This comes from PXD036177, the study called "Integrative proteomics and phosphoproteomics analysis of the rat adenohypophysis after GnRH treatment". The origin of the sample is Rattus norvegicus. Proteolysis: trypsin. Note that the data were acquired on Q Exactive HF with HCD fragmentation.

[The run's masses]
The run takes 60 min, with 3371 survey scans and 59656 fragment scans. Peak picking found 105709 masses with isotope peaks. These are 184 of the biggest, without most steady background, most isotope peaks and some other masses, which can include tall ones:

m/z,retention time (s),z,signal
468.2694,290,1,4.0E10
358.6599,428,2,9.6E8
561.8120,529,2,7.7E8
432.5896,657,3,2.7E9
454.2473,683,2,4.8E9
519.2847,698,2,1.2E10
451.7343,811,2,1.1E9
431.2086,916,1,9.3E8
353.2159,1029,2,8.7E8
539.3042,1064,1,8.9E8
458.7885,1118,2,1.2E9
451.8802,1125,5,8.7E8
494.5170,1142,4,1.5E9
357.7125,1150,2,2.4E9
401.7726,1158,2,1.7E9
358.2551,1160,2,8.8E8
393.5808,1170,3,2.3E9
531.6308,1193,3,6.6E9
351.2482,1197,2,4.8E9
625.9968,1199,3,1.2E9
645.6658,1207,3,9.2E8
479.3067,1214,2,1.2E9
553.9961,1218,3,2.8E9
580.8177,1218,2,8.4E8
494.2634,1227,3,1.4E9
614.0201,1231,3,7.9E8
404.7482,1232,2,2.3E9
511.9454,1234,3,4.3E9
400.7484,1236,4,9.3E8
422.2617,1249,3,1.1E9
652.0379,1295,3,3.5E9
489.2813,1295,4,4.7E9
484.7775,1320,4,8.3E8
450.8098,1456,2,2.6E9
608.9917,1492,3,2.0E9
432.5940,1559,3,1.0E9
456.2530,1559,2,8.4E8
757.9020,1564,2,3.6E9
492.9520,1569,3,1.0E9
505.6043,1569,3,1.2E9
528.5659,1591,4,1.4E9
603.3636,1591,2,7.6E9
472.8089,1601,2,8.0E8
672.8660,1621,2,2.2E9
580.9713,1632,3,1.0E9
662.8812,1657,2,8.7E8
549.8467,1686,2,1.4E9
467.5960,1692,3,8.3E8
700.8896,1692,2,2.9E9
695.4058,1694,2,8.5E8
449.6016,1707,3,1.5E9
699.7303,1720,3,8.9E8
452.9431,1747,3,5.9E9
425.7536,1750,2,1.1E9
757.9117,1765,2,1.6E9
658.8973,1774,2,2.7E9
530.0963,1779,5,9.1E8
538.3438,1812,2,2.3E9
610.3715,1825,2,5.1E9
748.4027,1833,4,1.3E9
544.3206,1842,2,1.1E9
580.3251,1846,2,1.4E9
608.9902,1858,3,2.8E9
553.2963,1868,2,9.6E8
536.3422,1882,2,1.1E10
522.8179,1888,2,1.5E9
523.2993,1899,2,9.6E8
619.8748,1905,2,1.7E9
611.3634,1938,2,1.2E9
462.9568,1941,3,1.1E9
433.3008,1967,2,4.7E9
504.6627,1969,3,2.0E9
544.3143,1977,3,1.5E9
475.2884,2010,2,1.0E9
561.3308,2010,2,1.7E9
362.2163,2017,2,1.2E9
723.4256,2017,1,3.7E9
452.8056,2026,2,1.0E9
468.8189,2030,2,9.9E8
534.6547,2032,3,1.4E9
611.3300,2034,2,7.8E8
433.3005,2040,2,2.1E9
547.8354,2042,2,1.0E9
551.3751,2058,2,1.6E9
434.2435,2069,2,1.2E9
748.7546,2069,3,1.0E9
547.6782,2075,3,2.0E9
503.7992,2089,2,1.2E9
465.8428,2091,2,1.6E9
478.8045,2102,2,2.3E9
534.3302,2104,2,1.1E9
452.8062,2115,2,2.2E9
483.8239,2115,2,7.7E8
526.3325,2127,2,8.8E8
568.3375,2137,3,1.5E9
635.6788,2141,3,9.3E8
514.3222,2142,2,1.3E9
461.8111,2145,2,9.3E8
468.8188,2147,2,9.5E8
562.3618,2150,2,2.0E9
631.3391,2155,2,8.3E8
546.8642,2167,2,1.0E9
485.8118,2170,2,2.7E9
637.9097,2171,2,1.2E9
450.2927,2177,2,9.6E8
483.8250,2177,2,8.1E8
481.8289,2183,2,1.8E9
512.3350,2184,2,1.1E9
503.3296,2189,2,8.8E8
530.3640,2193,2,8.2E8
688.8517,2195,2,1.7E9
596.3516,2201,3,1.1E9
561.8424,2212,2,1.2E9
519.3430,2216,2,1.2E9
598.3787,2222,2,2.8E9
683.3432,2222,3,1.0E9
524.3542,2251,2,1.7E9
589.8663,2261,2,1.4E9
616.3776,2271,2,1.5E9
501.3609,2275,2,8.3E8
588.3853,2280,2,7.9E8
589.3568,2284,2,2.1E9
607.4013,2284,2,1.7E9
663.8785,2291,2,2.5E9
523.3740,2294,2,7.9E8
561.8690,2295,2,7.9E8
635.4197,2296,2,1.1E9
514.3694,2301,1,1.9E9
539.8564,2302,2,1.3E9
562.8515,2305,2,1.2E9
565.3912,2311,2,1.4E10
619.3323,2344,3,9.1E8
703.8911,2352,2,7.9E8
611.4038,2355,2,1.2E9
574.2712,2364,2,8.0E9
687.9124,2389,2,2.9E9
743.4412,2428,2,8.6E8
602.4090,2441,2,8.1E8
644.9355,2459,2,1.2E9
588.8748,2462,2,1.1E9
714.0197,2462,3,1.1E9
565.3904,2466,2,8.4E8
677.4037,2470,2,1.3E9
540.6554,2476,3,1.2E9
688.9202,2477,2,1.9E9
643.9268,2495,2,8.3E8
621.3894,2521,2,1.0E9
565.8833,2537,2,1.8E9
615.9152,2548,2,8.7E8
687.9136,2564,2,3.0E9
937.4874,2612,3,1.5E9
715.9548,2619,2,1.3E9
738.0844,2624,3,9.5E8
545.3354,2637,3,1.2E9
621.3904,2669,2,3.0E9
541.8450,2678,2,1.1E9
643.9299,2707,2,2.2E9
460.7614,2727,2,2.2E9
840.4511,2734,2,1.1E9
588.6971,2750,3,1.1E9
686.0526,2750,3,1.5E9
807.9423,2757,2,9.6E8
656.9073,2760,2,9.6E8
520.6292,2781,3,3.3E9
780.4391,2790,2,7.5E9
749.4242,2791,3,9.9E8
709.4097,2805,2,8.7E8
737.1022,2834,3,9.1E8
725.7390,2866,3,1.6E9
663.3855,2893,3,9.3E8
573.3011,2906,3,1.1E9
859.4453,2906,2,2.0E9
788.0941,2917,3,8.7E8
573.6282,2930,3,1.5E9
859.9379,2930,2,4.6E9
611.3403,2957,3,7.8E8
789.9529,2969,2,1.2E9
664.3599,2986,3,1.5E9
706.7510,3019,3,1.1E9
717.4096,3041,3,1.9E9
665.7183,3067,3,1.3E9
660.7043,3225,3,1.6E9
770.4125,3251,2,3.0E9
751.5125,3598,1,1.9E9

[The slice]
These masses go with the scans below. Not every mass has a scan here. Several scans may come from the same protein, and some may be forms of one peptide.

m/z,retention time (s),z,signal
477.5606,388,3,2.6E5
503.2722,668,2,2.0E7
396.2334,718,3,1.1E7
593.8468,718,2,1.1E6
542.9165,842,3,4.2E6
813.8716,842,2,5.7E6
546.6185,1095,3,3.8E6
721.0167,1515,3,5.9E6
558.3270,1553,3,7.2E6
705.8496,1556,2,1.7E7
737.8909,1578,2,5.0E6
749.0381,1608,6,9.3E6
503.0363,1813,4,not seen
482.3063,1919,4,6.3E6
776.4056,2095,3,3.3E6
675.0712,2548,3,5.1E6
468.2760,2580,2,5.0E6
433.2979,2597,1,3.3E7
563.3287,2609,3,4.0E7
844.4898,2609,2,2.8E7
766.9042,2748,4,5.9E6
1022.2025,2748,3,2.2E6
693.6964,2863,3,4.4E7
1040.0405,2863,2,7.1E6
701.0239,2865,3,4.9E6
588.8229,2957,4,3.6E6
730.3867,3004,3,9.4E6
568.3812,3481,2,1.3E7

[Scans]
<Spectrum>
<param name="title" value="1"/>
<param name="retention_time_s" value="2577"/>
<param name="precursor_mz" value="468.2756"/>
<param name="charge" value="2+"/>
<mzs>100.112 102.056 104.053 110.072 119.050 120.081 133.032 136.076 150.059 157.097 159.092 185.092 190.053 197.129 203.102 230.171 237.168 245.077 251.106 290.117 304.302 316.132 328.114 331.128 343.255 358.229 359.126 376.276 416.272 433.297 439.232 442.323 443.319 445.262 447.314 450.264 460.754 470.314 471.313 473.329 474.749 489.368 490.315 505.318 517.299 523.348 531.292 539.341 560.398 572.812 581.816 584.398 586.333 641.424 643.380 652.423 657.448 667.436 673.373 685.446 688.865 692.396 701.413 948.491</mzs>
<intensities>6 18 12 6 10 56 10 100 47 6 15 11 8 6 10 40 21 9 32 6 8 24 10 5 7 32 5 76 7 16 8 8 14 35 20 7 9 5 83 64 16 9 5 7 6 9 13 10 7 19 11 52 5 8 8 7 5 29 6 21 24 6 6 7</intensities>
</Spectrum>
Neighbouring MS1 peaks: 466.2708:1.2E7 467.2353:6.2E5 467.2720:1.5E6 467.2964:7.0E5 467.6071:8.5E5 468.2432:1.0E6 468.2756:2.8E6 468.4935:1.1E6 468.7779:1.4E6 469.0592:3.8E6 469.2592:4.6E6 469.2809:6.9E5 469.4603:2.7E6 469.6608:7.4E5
Rank 1: [TMT6plex]-GAILTTM
Certainty: very strong, 98%
Protein: Calcium/calmodulin-dependent protein kinase type II subunit beta (Camk2b, P08413) (or a close relative)
Identified fragments: 471.313 b3; 584.398 b4; 150.059 y1; 230.171 tag ion; 251.106 y2; 358.229 b2; 667.436 b5-H2O; 685.446 b5; 443.319 a3; 104.053 imm. M; 657.448 a5

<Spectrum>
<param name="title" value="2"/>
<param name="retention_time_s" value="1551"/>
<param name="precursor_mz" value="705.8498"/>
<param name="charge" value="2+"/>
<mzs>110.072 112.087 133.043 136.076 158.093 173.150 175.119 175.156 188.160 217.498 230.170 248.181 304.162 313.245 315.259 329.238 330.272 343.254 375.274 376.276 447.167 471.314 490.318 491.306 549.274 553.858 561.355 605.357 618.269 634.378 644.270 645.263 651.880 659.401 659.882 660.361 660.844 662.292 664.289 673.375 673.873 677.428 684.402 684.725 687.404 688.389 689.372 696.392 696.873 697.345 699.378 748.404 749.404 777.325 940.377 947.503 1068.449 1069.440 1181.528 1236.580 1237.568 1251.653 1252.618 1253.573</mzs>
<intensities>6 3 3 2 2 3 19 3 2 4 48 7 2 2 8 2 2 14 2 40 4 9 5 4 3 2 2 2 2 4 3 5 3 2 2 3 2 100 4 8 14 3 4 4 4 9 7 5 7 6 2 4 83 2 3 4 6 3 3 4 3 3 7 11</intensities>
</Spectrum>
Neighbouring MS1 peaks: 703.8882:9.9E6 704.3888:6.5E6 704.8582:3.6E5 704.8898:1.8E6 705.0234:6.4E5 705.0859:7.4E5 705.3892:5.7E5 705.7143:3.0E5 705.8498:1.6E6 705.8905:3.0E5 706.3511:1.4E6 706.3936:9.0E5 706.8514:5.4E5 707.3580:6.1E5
Rank 1: [TMT6plex]-LQYDPTC[Carbamidomethyl]ER
Certainty: very strong, 99%
Protein: Complement C8 alpha chain (C8a, D3ZWD6)
Identified fragments: 662.292 y5; 749.404 b4; 230.170 tag ion; 175.119 y1; 343.254 b1; 471.314 b2; 315.259 a1; 1068.449 y8; 645.263 y5-NH3; 1236.580 b8; 634.378 b3; 947.503 b6; 447.167 y3-NH3; 940.377 y7; 133.043 imm. C(cam); 112.087 imm. R-NH3; 158.093 y1-NH3; 136.076 imm. Y; 304.162 y2; 777.325 y6

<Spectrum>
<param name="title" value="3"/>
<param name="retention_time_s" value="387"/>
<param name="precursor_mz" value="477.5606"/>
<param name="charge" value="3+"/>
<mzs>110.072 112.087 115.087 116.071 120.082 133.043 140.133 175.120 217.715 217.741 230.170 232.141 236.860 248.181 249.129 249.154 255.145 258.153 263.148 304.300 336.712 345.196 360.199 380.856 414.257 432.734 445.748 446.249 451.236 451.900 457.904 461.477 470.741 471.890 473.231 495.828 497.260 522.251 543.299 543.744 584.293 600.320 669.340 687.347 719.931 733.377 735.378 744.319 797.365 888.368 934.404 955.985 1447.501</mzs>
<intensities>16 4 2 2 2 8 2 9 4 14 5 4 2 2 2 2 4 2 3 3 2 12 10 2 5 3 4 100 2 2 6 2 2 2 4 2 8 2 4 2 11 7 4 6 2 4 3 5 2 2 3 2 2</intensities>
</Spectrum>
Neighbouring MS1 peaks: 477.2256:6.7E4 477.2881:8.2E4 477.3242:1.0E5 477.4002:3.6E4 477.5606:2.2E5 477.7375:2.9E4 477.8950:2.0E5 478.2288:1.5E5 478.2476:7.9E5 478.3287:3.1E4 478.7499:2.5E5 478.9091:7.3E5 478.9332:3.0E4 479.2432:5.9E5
Rank 1: [TMT6plex]-DPTGSC[Carbamidomethyl]SHQGR
Certainty: very strong, 99%
Protein: Kielin cysteine rich BMP regulator (Kcp, D3ZGP6)
Identified fragments: 110.072 imm. H; 345.196 b1; 584.293 y5; 360.199 y3; 175.120 y1; 497.260 y4; 133.043 imm. C(cam); 600.320 b4; 687.347 b5; 230.170 tag ion; 414.257 a2; 744.319 y6; 543.299 b3; 232.141 y2; 112.087 imm. R-NH3; 669.340 b5-H2O; 934.404 b7; 543.744 y10++; 888.368 y8; 471.890 parent-NH3+++; 249.129 y4++

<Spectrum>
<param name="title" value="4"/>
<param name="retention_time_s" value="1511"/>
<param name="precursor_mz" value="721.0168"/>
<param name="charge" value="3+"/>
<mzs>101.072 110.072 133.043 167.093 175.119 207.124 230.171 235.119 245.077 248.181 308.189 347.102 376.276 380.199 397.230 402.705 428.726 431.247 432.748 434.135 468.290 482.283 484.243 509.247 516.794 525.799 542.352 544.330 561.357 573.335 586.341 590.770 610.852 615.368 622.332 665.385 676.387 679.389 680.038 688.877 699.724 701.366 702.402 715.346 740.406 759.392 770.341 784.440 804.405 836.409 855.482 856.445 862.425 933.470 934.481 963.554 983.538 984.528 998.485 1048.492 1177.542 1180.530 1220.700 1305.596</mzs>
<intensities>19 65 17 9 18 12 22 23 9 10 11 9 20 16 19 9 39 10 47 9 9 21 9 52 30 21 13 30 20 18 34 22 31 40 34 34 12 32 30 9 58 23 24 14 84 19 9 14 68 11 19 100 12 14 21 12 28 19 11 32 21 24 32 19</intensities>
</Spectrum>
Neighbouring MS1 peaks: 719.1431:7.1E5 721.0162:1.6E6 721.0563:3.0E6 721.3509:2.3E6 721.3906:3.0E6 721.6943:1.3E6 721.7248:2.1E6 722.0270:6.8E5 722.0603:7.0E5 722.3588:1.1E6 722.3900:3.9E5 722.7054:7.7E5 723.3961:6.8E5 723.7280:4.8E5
Rank 1: [TMT6plex]-NSIASC[Carbamidomethyl]ADEQPHIGNYR
Certainty: very strong, 99%
Protein: MAP/microtubule affinity-regulating kinase 3 (Mark3, Q8VHF0)
Identified fragments: 856.445 y7; 110.072 imm. H; 509.247 y4; 615.368 b4; 428.726 y7++; 622.332 y5; 1048.492 b8; 544.330 b3; 702.402 b5; 230.171 tag ion; 1177.542 b9; 759.392 y6; 101.072 imm. Q; 1305.596 b10; 175.119 y1; 133.043 imm. C(cam); 380.199 y6++; 715.346 parent-NH3+++; 933.470 b7; 862.425 b6; 431.247 b2; 347.102 int. C[Carbamidomethyl]AD; 484.243 y8-NH3++; 434.135 int. SC[Carbamidomethyl]AD
Probable co-eluting peptide: [TMT6plex]-VNVHGGAVSLGHPIGM[Oxidation]SGAR (3+, m/z 721.06): 542.352 b3; 804.405 y8; 963.554 b8; 998.485 y10; 1220.700 b11

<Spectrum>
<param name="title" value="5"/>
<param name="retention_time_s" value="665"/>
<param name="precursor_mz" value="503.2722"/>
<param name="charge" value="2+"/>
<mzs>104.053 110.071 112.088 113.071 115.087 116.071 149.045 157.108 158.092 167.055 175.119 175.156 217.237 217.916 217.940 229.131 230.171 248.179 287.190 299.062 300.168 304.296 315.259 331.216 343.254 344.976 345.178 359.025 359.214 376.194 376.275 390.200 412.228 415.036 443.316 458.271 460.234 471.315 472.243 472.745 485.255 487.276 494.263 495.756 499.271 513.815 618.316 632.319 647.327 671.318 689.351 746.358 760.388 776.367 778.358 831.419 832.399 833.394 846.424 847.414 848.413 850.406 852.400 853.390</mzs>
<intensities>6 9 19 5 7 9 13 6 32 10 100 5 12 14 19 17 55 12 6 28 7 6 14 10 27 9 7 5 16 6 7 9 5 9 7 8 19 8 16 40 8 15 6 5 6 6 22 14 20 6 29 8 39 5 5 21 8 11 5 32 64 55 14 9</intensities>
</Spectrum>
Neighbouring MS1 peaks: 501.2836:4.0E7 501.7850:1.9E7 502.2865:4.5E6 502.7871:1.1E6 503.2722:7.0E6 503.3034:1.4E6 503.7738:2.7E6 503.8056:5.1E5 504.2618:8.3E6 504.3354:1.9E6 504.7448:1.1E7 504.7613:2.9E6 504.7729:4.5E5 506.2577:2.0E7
Rank 1: [TMT6plex]-EQMAAAR
Certainty: very strong, 98%
Protein: Golgin A3 (Golga3, D3ZLD5)
Identified fragments: 175.119 y1; 230.171 tag ion; 760.388 b5; 158.092 y1-NH3; 689.351 b4; 618.316 b3; 831.419 b6; 647.327 y6; 112.088 imm. R-NH3; 229.131 y2-NH3; 359.214 b1; 487.276 b2; 331.216 a1; 300.168 y3-NH3; 494.263 parent-H2O++; 157.108 y1-H2O; 104.053 imm. M

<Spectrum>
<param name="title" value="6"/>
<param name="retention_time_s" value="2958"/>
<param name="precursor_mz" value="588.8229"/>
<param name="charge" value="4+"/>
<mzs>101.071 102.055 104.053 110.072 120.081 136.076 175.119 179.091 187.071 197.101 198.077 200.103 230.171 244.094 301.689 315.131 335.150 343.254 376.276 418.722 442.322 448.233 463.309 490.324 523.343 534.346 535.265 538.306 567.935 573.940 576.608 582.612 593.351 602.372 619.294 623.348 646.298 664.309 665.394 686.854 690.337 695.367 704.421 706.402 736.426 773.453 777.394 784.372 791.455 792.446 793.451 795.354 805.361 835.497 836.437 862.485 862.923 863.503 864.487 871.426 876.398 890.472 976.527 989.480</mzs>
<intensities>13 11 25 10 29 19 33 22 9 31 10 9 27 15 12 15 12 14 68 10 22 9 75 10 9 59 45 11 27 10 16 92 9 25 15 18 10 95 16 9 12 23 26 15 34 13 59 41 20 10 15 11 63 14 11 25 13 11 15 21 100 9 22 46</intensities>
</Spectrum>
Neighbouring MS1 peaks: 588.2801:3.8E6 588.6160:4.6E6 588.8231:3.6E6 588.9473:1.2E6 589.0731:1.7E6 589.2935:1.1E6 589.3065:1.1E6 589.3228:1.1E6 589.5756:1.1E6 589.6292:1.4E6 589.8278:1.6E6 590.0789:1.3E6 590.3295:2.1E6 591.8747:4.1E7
Rank 1: [TMT6plex]-IVFDSANVDQAVAGAMASK[TMT6plex]
Certainty: very strong, 99%
Protein: Succinate-semialdehyde dehydrogenase, mitochondrial (Aldh5a1, P51650)
Identified fragments: 463.309 y2; 376.276 y1; 534.346 y3; 736.426 y5; 120.081 imm. F; 230.171 tag ion; 704.421 b4; 862.485 b6; 104.053 imm. M; 976.527 b7; 442.322 b2; 791.455 b5; 665.394 y4; 793.451 y6; 864.487 y7; 315.131 int. DQA; 343.254 b1; 773.453 b5-H2O; 101.071 imm. Q; 200.103 int. AGA

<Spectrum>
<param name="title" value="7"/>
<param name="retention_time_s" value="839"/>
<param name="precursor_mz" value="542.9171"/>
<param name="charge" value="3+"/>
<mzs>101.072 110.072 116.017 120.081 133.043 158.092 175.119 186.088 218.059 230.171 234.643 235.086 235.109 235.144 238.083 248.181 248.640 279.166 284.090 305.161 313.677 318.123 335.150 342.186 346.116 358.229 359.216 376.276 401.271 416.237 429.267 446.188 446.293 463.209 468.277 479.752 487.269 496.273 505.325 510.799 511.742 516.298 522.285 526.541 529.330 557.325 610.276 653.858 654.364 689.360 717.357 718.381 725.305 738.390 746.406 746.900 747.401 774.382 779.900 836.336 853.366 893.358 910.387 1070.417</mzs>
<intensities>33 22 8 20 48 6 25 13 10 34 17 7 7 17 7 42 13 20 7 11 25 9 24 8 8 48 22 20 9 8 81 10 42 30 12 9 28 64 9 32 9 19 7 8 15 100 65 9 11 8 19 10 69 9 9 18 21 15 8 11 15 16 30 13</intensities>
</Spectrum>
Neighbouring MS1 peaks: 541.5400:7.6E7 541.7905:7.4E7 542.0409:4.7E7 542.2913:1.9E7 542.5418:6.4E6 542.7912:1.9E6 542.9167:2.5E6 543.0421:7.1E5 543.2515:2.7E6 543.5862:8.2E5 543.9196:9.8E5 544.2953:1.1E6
Rank 1: [TMT6plex]-QAQC[Carbamidomethyl]GQDFQC[Carbamidomethyl]R
Certainty: very strong, 99%
Protein: Complement C8 alpha chain (C8a, D3ZWD6)
Identified fragments: 557.325 b3; 429.267 b2; 725.305 y5; 610.276 y4; 358.229 b1; 133.043 imm. C(cam); 230.171 tag ion; 101.072 imm. Q; 910.387 y7; 463.209 y3; 175.119 y1; 335.150 y2; 120.081 imm. F; 717.357 b4; 893.358 y7-NH3; 774.382 b5; 853.366 y6; 529.330 a3; 186.088 int. GQ; 1070.417 y8; 836.336 y6-NH3; 218.059 int. C[Carbamidomethyl]G; 318.123 y2-NH3; 401.271 a2; 689.360 a4; 346.116 int. QC[Carbamidomethyl]G; 158.092 y1-NH3

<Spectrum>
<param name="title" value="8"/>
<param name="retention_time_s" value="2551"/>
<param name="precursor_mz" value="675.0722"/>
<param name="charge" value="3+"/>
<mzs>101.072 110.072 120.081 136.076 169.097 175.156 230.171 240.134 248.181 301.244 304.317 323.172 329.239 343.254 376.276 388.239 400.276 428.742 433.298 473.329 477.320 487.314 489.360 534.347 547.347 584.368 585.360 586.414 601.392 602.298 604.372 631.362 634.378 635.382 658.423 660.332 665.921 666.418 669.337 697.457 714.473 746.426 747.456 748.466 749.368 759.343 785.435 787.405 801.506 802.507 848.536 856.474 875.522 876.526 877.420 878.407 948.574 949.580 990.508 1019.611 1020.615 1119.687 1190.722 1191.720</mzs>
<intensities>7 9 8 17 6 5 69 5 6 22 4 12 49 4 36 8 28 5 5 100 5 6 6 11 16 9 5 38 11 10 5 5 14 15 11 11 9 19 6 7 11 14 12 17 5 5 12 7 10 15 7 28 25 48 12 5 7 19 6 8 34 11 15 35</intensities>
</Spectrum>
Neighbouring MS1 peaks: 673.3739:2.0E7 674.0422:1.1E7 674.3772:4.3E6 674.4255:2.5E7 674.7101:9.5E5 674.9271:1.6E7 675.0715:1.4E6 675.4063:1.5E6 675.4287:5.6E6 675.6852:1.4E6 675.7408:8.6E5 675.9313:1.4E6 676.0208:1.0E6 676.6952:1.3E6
Rank 1: [TMT6plex]-LAEGGQAPAATLQPLK[TMT6plex]
Certainty: strong, 90%
Protein: Ribonuclease P/MRP subunit p38 (Rpp38, A0A8I6ACC6)
Identified fragments: 230.171 tag ion; 586.414 y3; 376.276 y1; 856.474 b7; 785.435 b6; 714.473 y4; 584.368 y9++; 101.072 imm. Q; 489.360 y2; 343.254 b1
Probable co-eluting peptide: [TMT6plex]-VAFSLQPK[TMT6plex] (2+, m/z 674.42): 400.276 b2; 473.329 y2; 547.347 b3; 634.378 b4; 747.456 b5; 801.506 y5; 875.522 b6; 948.574 y6; 1019.611 y7

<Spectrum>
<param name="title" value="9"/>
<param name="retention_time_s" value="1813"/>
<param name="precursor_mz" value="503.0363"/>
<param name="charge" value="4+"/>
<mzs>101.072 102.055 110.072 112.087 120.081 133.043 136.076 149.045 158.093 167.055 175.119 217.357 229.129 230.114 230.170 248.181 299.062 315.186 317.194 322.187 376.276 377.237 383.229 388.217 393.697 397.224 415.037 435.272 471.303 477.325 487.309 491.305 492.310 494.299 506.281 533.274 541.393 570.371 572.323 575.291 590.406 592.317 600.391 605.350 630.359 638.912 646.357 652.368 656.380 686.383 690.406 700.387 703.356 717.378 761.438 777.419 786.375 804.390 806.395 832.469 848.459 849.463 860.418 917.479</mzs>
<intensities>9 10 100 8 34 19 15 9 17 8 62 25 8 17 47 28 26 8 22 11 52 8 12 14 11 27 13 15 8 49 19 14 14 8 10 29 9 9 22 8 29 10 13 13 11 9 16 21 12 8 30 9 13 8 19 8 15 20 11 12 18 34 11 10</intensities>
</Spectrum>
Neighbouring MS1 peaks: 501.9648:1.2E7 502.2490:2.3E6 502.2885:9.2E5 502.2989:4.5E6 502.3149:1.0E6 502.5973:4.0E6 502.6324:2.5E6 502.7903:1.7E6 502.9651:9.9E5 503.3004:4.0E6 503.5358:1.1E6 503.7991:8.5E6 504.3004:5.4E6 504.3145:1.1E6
Rank 1: [TMT6plex]-FEVTPNDK[TMT6plex]DEK[TMT6plex]
Certainty: strong, 90%
Protein: Diacylglycerol kinase beta (Dgkb, P49621)
Identified fragments: 376.276 y1; 230.170 tag ion; 120.081 imm. F; 652.368 y7++; 487.309 y2-H2O; 605.350 b3; 506.281 b2; 102.055 imm. E; 686.383 b8-H2O++; 377.237 b1
Probable co-eluting peptide: [TMT6plex]-DSTLC[Carbamidomethyl]QHLFR (3+, m/z 502.60): 175.119 y1; 322.187 y2; 435.272 y3; 533.274 b3; 646.357 b4; 700.387 y5; 806.395 b5; 860.418 y6

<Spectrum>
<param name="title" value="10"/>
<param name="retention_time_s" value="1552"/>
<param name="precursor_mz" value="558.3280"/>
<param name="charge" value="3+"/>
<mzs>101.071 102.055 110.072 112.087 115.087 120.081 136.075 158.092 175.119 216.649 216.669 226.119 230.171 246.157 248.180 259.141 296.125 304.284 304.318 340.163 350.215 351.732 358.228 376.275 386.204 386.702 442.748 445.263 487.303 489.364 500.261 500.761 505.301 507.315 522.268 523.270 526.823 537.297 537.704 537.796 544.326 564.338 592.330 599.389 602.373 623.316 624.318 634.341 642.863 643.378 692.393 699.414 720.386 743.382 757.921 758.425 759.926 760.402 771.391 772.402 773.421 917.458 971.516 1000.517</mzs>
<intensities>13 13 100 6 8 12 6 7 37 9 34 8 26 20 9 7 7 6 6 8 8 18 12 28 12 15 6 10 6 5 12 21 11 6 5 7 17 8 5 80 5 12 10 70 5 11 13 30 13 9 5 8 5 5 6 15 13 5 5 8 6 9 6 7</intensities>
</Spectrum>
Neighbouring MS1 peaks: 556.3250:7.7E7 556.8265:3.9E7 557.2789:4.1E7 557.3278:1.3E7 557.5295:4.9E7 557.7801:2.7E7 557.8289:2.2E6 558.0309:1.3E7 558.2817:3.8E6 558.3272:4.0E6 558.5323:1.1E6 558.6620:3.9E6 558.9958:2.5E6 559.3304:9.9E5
Rank 1: [TMT6plex]-K[TMT6plex]DEQDPLLTR
Certainty: moderate, 70%
Alternative assignments: something else [very weak, 30%]
Protein: Pre-mRNA-splicing factor CWC22 homolog (LOC134479416, A0ABK0LKE9), if the peptide is right
Identified fragments: 537.796 b5++; 599.389 y5; 175.119 y1; 230.171 tag ion; 351.732 b2++; 642.863 b7++; 102.055 imm. E; 101.071 imm. Q; 699.414 b8++; 259.141 y2-NH3; 158.092 y1-NH3; 971.516 y8; 112.087 imm. R-NH3

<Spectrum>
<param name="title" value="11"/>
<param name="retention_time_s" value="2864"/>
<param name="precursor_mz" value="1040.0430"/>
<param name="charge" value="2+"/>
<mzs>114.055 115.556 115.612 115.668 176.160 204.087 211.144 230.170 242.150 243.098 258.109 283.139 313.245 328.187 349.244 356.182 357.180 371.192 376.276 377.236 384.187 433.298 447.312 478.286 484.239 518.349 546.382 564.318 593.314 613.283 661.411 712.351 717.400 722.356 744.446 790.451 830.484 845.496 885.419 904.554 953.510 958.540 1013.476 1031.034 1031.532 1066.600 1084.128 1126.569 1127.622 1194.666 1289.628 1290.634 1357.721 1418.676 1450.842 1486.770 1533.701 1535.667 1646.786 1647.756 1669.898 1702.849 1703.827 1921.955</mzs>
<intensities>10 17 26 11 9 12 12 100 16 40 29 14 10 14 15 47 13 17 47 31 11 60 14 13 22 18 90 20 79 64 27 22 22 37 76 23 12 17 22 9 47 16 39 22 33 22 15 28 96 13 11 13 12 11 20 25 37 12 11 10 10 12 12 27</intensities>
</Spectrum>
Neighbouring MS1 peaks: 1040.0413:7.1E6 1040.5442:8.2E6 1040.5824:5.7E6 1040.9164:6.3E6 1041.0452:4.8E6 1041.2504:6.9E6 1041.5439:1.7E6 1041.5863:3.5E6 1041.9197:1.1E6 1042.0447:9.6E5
Rank 1: [TMT6plex]-FTDEYQLYEDIGK[TMT6plex]
Certainty: very strong, 99%
Protein: Calcium/calmodulin-dependent protein kinase type II subunit beta (Camk2b, P08413)
Identified fragments: 230.170 tag ion; 546.382 y3; 593.314 b3; 433.298 y2; 953.510 y6; 376.276 y1; 1013.476 b6; 722.356 b4; 1533.701 b10; 1031.532 parent-NH3++; 377.236 b1; 1126.569 b7; 661.411 y4; 1486.770 y10; 790.451 y5; 885.419 b5; 1031.034 parent-H2O++; 1066.600 y7; 242.150 int. QL; 349.244 a1; 1290.634 b8 isotope; 478.286 b2; 1194.666 y8; 1357.721 y9; 1703.827 b12; 1702.849 y12; 1289.628 b8; 1646.786 b11; 1418.676 b9

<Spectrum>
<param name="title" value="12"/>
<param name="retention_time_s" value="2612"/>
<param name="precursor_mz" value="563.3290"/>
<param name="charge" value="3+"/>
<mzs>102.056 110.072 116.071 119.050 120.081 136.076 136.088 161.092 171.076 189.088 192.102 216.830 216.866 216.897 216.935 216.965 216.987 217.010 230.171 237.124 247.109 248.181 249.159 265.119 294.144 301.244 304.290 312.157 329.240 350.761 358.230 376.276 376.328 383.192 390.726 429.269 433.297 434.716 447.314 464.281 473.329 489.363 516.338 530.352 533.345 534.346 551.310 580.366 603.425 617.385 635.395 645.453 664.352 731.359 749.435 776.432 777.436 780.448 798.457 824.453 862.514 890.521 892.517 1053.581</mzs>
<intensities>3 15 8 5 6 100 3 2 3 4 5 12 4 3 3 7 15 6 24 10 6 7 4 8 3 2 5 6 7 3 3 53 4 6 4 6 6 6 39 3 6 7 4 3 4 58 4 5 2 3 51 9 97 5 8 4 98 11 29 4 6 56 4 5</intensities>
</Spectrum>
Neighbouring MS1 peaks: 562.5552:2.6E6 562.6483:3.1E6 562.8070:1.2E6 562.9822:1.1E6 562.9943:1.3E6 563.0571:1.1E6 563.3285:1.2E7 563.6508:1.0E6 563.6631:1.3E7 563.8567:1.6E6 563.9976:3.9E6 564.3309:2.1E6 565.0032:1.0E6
Rank 1: [TMT6plex]-VYGDIIYTSAK[TMT6plex]
Certainty: very strong, 99%
Protein: Succinate-semialdehyde dehydrogenase, mitochondrial (Aldh5a1, P51650)
Identified fragments: 136.076 imm. Y; 777.436 b5; 664.352 b4; 534.346 y3; 890.521 b6; 376.276 y1; 635.395 y4; 447.314 y2; 798.457 y5; 230.171 tag ion; 780.448 y5-H2O; 237.124 int. YT-CO; 265.119 int. YT; 329.240 b1; 247.109 int. YT-H2O; 1053.581 b7; 390.726 y5-H2O++; 189.088 int. TS; 516.338 y3-H2O; 171.076 int. TS-H2O; 617.385 y4-H2O; 301.244 a1; 161.092 int. TS-CO

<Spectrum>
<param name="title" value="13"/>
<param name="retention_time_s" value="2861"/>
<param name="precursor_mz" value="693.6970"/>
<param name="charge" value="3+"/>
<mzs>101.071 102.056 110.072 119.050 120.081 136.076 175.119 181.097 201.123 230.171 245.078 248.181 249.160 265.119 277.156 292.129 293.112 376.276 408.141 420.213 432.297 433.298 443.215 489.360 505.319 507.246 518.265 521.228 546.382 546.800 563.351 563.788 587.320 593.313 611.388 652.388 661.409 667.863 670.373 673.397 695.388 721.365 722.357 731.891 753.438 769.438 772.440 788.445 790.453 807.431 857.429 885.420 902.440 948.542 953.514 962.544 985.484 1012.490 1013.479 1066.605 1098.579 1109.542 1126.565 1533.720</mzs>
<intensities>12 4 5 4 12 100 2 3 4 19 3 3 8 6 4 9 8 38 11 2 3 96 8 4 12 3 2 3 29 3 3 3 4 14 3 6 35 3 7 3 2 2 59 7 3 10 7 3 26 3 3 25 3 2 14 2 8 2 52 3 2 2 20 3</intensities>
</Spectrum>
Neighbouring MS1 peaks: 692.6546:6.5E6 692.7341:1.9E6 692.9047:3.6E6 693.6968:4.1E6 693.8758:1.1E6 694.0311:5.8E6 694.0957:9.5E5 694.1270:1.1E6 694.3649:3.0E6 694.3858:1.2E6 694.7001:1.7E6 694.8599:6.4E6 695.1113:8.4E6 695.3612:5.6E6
The same neutral mass as scan 11, in a different charge state and at about the same time. Recurring here: scan 11's b7, y1, y2, y3, y4, y5, y6 and y7.
Rank 1: [TMT6plex]-FTDEYQLYEDIGK[TMT6plex]
Certainty: very strong, 99%
Protein: Calcium/calmodulin-dependent protein kinase type II subunit beta (Camk2b, P08413)
Identified fragments: 136.076 imm. Y; 433.298 y2; 722.357 b4; 1013.479 b6; 376.276 y1; 661.409 y4; 546.382 y3; 790.453 y5; 885.420 b5; 1126.565 b7; 230.171 tag ion; 593.313 b3; 953.514 y6; 120.081 imm. F; 101.071 imm. Q; 408.141 int. DEY; 292.129 int. YQ; 249.160 int. LY-CO; 293.112 int. EY; 985.484 a6; 772.440 y5-H2O; 265.119 int. EY-CO; 102.056 imm. E; 277.156 int. LY; 857.429 a5; 245.078 int. DE; 1066.605 y7; 521.228 int. LYED; 1109.542 b7-NH3

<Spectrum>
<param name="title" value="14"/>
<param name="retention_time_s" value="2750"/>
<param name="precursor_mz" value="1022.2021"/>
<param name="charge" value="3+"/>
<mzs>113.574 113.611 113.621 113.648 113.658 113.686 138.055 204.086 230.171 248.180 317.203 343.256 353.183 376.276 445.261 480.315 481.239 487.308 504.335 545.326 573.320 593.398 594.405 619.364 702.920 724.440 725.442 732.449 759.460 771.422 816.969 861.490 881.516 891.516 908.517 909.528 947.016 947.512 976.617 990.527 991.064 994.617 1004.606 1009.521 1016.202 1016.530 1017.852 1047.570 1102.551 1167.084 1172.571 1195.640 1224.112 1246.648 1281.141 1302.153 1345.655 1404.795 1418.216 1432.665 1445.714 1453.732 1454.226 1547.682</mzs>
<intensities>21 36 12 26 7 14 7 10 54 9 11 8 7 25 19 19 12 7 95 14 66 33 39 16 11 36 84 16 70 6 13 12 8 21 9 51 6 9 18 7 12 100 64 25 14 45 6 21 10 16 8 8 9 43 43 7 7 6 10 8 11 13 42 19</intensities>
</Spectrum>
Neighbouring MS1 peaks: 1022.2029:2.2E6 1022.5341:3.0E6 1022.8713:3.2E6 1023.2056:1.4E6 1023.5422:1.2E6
Rank 1: [TMT6plex]-SQQPTGSQEMEDLK[TMT6plex]WELDQK[TMT6plex]
Certainty: very strong, 99%
Protein: Golgin A3 (Golga3, D3ZLD5)
Identified fragments: 504.335 y2; 759.460 y8++; 573.320 b3; 230.171 tag ion; 1016.530 parent-NH3+++; 1246.648 y17++; 1281.141 b18++; 1009.521 b14++; 376.276 y1; 1047.570 y6; 445.261 b2; 1547.682 b12; 732.449 y4; 1167.084 b16++; 619.364 y3; 545.326 a3; 1016.202 parent-H2O+++; 816.969 y9++; 861.490 y5; 317.203 b1; 702.920 y7++; 1102.551 b15++; 947.512 y11++ isotope; 1432.665 b11; 1172.571 b9; 1302.153 y18-NH3++; 487.308 y2-NH3; 947.016 y11++; 771.422 b5

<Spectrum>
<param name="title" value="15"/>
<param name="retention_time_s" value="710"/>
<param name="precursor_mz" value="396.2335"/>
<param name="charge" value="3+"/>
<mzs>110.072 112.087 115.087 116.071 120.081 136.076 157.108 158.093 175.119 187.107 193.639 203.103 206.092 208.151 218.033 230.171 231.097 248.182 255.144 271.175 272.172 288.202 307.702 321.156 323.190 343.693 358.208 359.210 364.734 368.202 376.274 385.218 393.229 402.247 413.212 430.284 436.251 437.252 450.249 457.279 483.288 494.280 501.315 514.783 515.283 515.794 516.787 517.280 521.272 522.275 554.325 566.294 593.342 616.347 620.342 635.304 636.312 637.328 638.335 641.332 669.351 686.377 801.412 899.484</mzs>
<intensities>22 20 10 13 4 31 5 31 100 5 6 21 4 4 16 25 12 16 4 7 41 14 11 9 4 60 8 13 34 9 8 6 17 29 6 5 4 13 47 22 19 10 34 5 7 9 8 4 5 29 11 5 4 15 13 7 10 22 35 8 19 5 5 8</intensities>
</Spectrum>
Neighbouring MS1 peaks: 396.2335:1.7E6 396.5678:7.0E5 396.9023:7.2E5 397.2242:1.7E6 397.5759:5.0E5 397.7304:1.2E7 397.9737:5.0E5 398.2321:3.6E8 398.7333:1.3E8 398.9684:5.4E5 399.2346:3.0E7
Rank 1: [TMT6plex]-RGGADVNIR
Certainty: very strong, 99%
Protein: U1 small nuclear ribonucleoprotein 70 kDa (Snrnp70, F7FIU1)
Identified fragments: 175.119 y1; 343.693 b5++; 450.249 b7++; 501.315 y4; 158.093 y1-NH3; 402.247 y3; 230.171 tag ion; 112.087 imm. R-NH3; 669.351 b5-NH3; 483.288 b3-NH3; 393.229 b6++; 616.347 y5; 288.202 y2; 554.325 b4-NH3; 899.484 b7; 271.175 y2-NH3; 385.218 y3-NH3; 193.639 b1++; 157.108 y1-H2O; 801.412 y8; 686.377 b5

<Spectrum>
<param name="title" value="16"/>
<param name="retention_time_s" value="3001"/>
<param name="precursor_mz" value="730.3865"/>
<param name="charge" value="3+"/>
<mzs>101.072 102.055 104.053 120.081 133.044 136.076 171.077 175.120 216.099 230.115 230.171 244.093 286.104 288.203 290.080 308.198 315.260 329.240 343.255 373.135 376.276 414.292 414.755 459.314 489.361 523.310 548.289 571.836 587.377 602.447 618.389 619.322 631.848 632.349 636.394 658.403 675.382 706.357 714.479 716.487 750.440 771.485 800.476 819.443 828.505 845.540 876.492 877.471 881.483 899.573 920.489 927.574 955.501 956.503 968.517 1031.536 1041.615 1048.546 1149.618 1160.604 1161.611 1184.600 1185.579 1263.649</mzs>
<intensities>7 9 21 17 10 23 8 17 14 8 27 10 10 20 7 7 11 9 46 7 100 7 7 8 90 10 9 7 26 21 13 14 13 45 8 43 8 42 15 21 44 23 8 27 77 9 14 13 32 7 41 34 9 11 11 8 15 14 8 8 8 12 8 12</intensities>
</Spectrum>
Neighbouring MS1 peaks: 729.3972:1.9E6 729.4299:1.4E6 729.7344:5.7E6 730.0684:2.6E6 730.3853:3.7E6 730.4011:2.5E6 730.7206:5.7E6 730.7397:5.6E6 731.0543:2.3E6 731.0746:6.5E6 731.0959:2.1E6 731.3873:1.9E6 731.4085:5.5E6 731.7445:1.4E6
Rank 1: [TMT6plex]-IPFYMSTDC[Carbamidomethyl]ENLLK[TMT6plex]
Certainty: very strong, 99%
Protein: MAP/microtubule affinity-regulating kinase 3 (Mark3, Q8VHF0) (or a close relative)
Identified fragments: 376.276 y1; 489.361 y2; 828.505 y5-NH3; 343.255 b1; 750.440 b4; 881.483 b5; 230.171 tag ion; 587.377 b3; 136.076 imm. Y; 602.447 y3; 716.487 y4; 104.053 imm. M; 120.081 imm. F; 216.099 int. EN-CO; 1184.600 b8; 968.517 b6; 315.260 a1; 244.093 int. EN; 133.044 imm. C(cam); 845.540 y5; 102.055 imm. E; 290.080 int. C[Carbamidomethyl]E; 414.755 y5-NH3++

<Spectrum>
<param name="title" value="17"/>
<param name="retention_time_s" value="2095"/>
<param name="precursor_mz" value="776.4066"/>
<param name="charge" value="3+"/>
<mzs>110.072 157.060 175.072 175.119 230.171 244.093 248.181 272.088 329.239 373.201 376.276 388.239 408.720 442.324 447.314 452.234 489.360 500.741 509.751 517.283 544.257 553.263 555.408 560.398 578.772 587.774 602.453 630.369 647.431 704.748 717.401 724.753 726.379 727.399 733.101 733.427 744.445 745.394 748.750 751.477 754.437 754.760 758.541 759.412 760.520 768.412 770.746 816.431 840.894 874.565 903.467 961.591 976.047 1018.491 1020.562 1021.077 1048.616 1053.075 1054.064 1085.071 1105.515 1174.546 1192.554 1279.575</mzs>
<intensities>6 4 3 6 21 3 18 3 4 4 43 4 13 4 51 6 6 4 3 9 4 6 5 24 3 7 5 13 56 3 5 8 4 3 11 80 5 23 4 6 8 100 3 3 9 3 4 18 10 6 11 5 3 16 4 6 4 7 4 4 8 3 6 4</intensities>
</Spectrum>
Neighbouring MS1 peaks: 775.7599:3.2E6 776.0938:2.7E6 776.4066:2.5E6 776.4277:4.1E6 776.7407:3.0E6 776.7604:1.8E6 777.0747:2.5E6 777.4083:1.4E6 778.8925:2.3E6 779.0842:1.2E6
Rank 1: [TMT6plex]-SAELDASDSSSSSNLSLAK[TMT6plex]
Certainty: very strong, 99%
Protein: MAP/microtubule affinity-regulating kinase 3 (Mark3, Q8VHF0)
Identified fragments: 647.431 y4; 447.314 y2; 376.276 y1; 560.398 y3; 745.394 b5; 230.171 tag ion; 816.431 b6; 1018.491 b8; 630.369 b4; 903.467 b7; 760.520 y5; 517.283 b3; 1105.515 b9; 1192.554 b10; 874.565 y6; 961.591 y7; 717.401 a5; 1048.616 y8; 388.239 b2; 157.060 int. SS-H2O; 1174.546 b10-H2O; 175.072 int. SS

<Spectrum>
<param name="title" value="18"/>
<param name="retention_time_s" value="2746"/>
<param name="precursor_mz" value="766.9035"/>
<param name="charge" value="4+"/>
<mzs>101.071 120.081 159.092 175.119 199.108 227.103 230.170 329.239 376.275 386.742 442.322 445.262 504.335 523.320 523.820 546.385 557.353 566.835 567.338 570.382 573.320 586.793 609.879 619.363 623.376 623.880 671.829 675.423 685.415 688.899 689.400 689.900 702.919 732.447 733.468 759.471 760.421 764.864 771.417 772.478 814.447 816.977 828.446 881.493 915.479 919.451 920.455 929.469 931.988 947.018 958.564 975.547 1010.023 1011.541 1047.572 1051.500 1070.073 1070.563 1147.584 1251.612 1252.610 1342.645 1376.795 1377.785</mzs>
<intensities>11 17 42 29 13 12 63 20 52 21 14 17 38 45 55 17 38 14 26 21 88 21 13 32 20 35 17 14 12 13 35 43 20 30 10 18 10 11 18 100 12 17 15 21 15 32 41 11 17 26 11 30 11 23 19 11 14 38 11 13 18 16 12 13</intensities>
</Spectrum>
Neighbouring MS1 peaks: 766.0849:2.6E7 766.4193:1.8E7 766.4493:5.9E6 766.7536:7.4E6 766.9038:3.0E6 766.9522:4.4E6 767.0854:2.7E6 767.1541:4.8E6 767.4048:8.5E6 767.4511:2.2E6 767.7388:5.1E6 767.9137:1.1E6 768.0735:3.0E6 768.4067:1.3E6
The same neutral mass as scan 14, in a different charge state and at about the same time. Recurring here: scan 14's y2, y3, y4, y6, y7++, y8++, y9++ and y11++.
Rank 1: [TMT6plex]-SQQPTGSQEMEDLK[TMT6plex]WELDQK[TMT6plex]
Certainty: very strong, 99%
Protein: Golgin A3 (Golga3, D3ZLD5)
Identified fragments: 573.320 b3; 230.170 tag ion; 376.275 y1; 159.092 imm. W; 504.335 y2; 619.363 y3; 732.447 y4; 947.018 y11++; 1011.541 y12++; 881.493 y10++; 702.919 y7++; 1047.572 y6; 759.471 y8++; 771.417 b5; 816.977 y9++; 445.262 b2; 828.446 b6; 915.479 b7; 101.071 imm. Q; 1147.584 y15++
Probable co-eluting peptide: [TMT6plex]-NLIDEDGNNQWPEGLK[TMT6plex] (3+, m/z 767.40): 546.385 y3; 570.382 b3; 675.423 y4; 685.415 b4; 772.478 y5; 958.564 y6; 1342.645 b10

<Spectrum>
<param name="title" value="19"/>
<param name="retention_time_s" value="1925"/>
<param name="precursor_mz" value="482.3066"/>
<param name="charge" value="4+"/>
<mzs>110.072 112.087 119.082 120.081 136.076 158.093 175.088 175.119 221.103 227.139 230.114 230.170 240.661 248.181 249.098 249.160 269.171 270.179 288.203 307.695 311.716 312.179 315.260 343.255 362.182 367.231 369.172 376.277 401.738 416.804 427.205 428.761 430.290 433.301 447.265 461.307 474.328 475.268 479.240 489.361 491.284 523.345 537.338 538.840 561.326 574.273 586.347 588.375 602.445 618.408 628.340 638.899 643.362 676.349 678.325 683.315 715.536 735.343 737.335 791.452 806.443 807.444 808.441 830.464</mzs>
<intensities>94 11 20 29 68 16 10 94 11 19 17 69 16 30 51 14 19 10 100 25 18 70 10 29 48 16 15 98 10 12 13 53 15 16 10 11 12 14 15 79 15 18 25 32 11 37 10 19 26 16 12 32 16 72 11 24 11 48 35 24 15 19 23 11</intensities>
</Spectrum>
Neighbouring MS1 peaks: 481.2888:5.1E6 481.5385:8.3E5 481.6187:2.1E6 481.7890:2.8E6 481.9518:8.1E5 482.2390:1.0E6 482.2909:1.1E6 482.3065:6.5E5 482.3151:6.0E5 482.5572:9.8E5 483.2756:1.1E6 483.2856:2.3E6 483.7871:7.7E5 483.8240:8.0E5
Rank 1: [TMT6plex]-IHGITVEDVK[TMT6plex]K[TMT6plex]
Certainty: very strong, 99%
Protein: Complement C8 alpha chain (C8a, D3ZWD6)
Identified fragments: 376.277 y1; 110.072 imm. H; 230.170 tag ion; 638.899 y7++; 538.840 y5++; 343.255 b1; 537.338 b3; 588.375 y6++; 269.171 b3++; 367.231 b5-H2O++; 240.661 b2++; 416.804 y3++; 315.260 a1

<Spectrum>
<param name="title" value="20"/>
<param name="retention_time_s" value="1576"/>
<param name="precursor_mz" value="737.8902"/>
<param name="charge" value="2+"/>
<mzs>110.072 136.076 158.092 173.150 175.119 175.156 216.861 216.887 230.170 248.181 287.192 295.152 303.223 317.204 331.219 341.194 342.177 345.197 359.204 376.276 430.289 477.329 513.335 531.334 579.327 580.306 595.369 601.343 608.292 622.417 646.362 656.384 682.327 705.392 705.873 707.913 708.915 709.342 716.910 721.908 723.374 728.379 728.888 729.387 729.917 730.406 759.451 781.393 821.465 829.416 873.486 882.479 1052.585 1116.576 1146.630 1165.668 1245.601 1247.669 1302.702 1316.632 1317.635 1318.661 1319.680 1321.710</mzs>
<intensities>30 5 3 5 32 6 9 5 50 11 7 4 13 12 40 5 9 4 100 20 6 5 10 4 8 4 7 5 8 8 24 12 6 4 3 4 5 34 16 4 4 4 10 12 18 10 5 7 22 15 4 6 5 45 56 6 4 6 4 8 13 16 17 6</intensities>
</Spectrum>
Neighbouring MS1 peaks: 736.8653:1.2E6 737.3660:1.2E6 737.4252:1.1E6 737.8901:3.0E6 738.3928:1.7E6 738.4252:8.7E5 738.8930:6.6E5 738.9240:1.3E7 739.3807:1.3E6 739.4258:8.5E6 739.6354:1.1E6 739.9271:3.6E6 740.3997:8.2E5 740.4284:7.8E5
Rank 1: [TMT6plex]-SLTDLNQDPSR
Certainty: very strong, 99%
Protein: Phospholipid phosphatase-related protein type 4 (Plppr4, Q7TMB7)
Identified fragments: 359.204 y3; 230.170 tag ion; 1116.576 b8; 175.119 y1; 646.362 b4; 829.416 y7; 317.204 b1; 729.387 parent-H2O++ isotope; 728.888 parent-H2O++; 342.177 y3-NH3; 430.289 b2; 759.451 b5; 341.194 y3-H2O; 531.334 b3; 873.486 b6; 158.092 y1-NH3

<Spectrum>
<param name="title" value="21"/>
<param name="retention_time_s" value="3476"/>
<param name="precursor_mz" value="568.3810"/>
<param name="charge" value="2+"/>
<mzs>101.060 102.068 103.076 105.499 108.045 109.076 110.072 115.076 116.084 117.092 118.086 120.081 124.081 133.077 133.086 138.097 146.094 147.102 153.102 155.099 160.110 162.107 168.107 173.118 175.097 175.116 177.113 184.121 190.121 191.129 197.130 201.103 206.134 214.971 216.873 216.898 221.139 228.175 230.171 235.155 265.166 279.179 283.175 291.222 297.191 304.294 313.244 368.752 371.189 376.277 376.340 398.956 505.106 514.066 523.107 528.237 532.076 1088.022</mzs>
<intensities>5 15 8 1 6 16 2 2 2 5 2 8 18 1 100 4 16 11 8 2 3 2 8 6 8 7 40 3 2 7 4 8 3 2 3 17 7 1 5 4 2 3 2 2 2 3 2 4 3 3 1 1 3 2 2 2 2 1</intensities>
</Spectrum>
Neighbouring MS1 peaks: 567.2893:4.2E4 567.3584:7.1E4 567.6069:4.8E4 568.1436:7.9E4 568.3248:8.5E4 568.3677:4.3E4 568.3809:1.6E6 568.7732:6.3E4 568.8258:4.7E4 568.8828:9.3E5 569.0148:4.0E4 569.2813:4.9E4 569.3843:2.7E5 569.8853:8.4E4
Rank 1: unidentified

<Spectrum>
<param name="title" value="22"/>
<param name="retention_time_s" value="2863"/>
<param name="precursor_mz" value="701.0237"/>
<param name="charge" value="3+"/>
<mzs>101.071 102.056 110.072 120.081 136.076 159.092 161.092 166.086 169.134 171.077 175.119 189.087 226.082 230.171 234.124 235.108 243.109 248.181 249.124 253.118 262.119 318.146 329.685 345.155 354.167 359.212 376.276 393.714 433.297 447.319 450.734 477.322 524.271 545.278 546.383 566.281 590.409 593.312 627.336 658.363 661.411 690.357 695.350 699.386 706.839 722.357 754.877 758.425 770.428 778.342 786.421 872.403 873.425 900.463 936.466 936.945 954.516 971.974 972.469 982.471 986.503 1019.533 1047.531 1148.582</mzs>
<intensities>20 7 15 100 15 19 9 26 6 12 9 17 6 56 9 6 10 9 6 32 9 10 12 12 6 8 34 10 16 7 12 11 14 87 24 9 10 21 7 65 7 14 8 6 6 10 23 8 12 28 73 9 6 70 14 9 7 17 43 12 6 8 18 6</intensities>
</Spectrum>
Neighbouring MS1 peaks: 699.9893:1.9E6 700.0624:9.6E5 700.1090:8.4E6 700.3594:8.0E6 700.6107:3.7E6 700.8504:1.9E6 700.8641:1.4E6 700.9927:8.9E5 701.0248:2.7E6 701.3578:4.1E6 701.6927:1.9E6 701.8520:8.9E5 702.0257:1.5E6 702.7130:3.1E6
Compared with scan 11, the neutral mass is about 21.98 Da heavier. The peaks in common include that scan's b3, b4, y1, y2, y3 and y4.
Rank 1: [TMT6plex]-FTDEYQLYEDIGK[TMT6plex] with a sodium ion in place of a proton (+21.982 Da); the site is not settled
Certainty: strong, 90%
Protein: Calcium/calmodulin-dependent protein kinase type II subunit beta (Camk2b, P08413)
Identified fragments: 120.081 imm. F; 230.171 tag ion; 376.276 y1; 546.383 y3; 754.877 y10++; 593.312 b3; 101.071 imm. Q; 433.297 y2; 136.076 imm. Y; 690.357 y9++; 722.357 b4; 695.350 parent-NH3+++; 661.411 y4; 102.056 imm. E

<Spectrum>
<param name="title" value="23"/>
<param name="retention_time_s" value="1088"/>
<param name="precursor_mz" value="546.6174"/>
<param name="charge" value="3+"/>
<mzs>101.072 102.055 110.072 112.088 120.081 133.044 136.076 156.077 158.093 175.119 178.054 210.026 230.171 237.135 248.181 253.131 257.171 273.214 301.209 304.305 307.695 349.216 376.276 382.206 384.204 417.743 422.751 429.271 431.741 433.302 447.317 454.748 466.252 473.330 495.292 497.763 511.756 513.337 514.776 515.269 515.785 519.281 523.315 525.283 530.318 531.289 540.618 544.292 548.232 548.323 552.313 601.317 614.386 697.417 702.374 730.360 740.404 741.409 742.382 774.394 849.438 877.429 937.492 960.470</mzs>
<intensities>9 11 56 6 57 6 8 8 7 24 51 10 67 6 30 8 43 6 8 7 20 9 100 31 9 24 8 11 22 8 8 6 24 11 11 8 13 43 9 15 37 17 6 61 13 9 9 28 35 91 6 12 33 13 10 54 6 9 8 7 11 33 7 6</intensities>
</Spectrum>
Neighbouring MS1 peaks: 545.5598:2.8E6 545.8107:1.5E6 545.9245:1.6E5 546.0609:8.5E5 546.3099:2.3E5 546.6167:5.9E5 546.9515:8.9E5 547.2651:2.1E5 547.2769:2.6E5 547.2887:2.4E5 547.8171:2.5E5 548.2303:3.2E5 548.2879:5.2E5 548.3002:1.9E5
Rank 1: [TMT6plex]-AQN[Deamidated]GEFM[Oxidation]THK[TMT6plex]
Certainty: very strong, 99%
Protein: Non-muscle caldesmon (Cald1, Q62736)
Identified fragments: 376.276 y1; 230.171 tag ion; 525.283 parent-CH4SO+++; 120.081 imm. F; 110.072 imm. H; 730.360 b5; 257.171 y2++; 513.337 y2; 614.386 y3; 877.429 b6; 544.292 b3; 307.695 y3++; 601.317 b4; 429.271 b2; 102.055 imm. E; 849.438 a6; 540.618 parent-H2O+++; 101.072 imm. Q; 301.209 b1; 422.751 y5-CH4SO++; 960.470 b7-CH4SO; 454.748 y5++; 273.214 a1

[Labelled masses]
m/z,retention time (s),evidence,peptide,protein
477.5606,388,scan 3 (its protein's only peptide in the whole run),[TMT6plex]-DPTGSC[Carbamidomethyl]SHQGR,Kcp (rests on one peptide)
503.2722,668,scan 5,[TMT6plex]-EQMAAAR,Golga3
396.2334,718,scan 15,[TMT6plex]-RGGADVNIR,Snrnp70
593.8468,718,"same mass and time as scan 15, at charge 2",[TMT6plex]-RGGADVNIR,Snrnp70
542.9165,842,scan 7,[TMT6plex]-QAQC[Carbamidomethyl]GQDFQC[Carbamidomethyl]R,C8a
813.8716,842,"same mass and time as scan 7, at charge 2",[TMT6plex]-QAQC[Carbamidomethyl]GQDFQC[Carbamidomethyl]R,C8a
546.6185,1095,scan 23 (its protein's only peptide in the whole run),[TMT6plex]-AQN[Deamidated]GEFM[Oxidation]THK[TMT6plex],Cald1 (rests on one peptide)
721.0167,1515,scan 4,[TMT6plex]-NSIASC[Carbamidomethyl]ADEQPHIGNYR,Mark3
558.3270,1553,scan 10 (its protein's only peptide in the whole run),[TMT6plex]-K[TMT6plex]DEQDPLLTR (uncertain),"Pre-mRNA-splicing factor CWC22 homolog (A0ABK0LKE9), if the peptide is right (rests on one peptide)"
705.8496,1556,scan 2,[TMT6plex]-LQYDPTC[Carbamidomethyl]ER,C8a
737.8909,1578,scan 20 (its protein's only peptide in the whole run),[TMT6plex]-SLTDLNQDPSR,Plppr4 (rests on one peptide)
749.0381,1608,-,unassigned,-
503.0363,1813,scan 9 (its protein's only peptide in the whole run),[TMT6plex]-FEVTPNDK[TMT6plex]DEK[TMT6plex],Dgkb (rests on one peptide)
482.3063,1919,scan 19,[TMT6plex]-IHGITVEDVK[TMT6plex]K[TMT6plex],C8a
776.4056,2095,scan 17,[TMT6plex]-SAELDASDSSSSSNLSLAK[TMT6plex],Mark3
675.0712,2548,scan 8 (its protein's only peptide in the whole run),[TMT6plex]-LAEGGQAPAATLQPLK[TMT6plex],Rpp38 (rests on one peptide)
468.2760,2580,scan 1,[TMT6plex]-GAILTTM,Camk2b (or a close relative)
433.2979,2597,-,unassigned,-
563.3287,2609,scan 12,[TMT6plex]-VYGDIIYTSAK[TMT6plex],Aldh5a1
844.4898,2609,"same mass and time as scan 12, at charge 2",[TMT6plex]-VYGDIIYTSAK[TMT6plex],Aldh5a1
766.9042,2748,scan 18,[TMT6plex]-SQQPTGSQEMEDLK[TMT6plex]WELDQK[TMT6plex],Golga3
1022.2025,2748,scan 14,[TMT6plex]-SQQPTGSQEMEDLK[TMT6plex]WELDQK[TMT6plex],Golga3
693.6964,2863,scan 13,[TMT6plex]-FTDEYQLYEDIGK[TMT6plex],Camk2b
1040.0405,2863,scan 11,[TMT6plex]-FTDEYQLYEDIGK[TMT6plex],Camk2b
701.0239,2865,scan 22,[TMT6plex]-FTDEYQLYEDIGK[TMT6plex] with a sodium ion in place of a proton (+21.982 Da) (unlocalised),Camk2b
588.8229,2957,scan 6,[TMT6plex]-IVFDSANVDQAVAGAMASK[TMT6plex],Aldh5a1
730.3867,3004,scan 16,[TMT6plex]-IPFYMSTDC[Carbamidomethyl]ENLLK[TMT6plex],Mark3 (or a close relative)
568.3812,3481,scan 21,unassigned,-

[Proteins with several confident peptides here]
- Scans 1, 11, 13 and 22: 2 peptides of Calcium/calmodulin-dependent protein kinase type II subunit beta (Camk2b, P08413). These scans cover residues 10-22 and 302-308 of its 542 residues. 1 of the peptides could also come from a close relative.
- Scans 2, 7 and 19: 3 peptides of Complement C8 alpha chain (C8a, D3ZWD6). These scans cover residues 93-103, 188-196 and 364-374 of its 587 residues.
- Scans 4, 16 and 17: 3 peptides of MAP/microtubule affinity-regulating kinase 3 (Mark3, Q8VHF0). These scans cover residues 41-57, 272-285 and 368-386 of its 797 residues. 1 of the peptides could also come from a close relative.
- Scans 5, 14 and 18: 2 peptides of Golgin A3 (Golga3, D3ZLD5). These scans cover residues 1189-1195 and 1273-1292 of its 1487 residues.
- Scans 6 and 12: 2 peptides of Succinate-semialdehyde dehydrogenase, mitochondrial (Aldh5a1, P51650). These scans cover residues 162-172 and 302-320 of its 523 residues.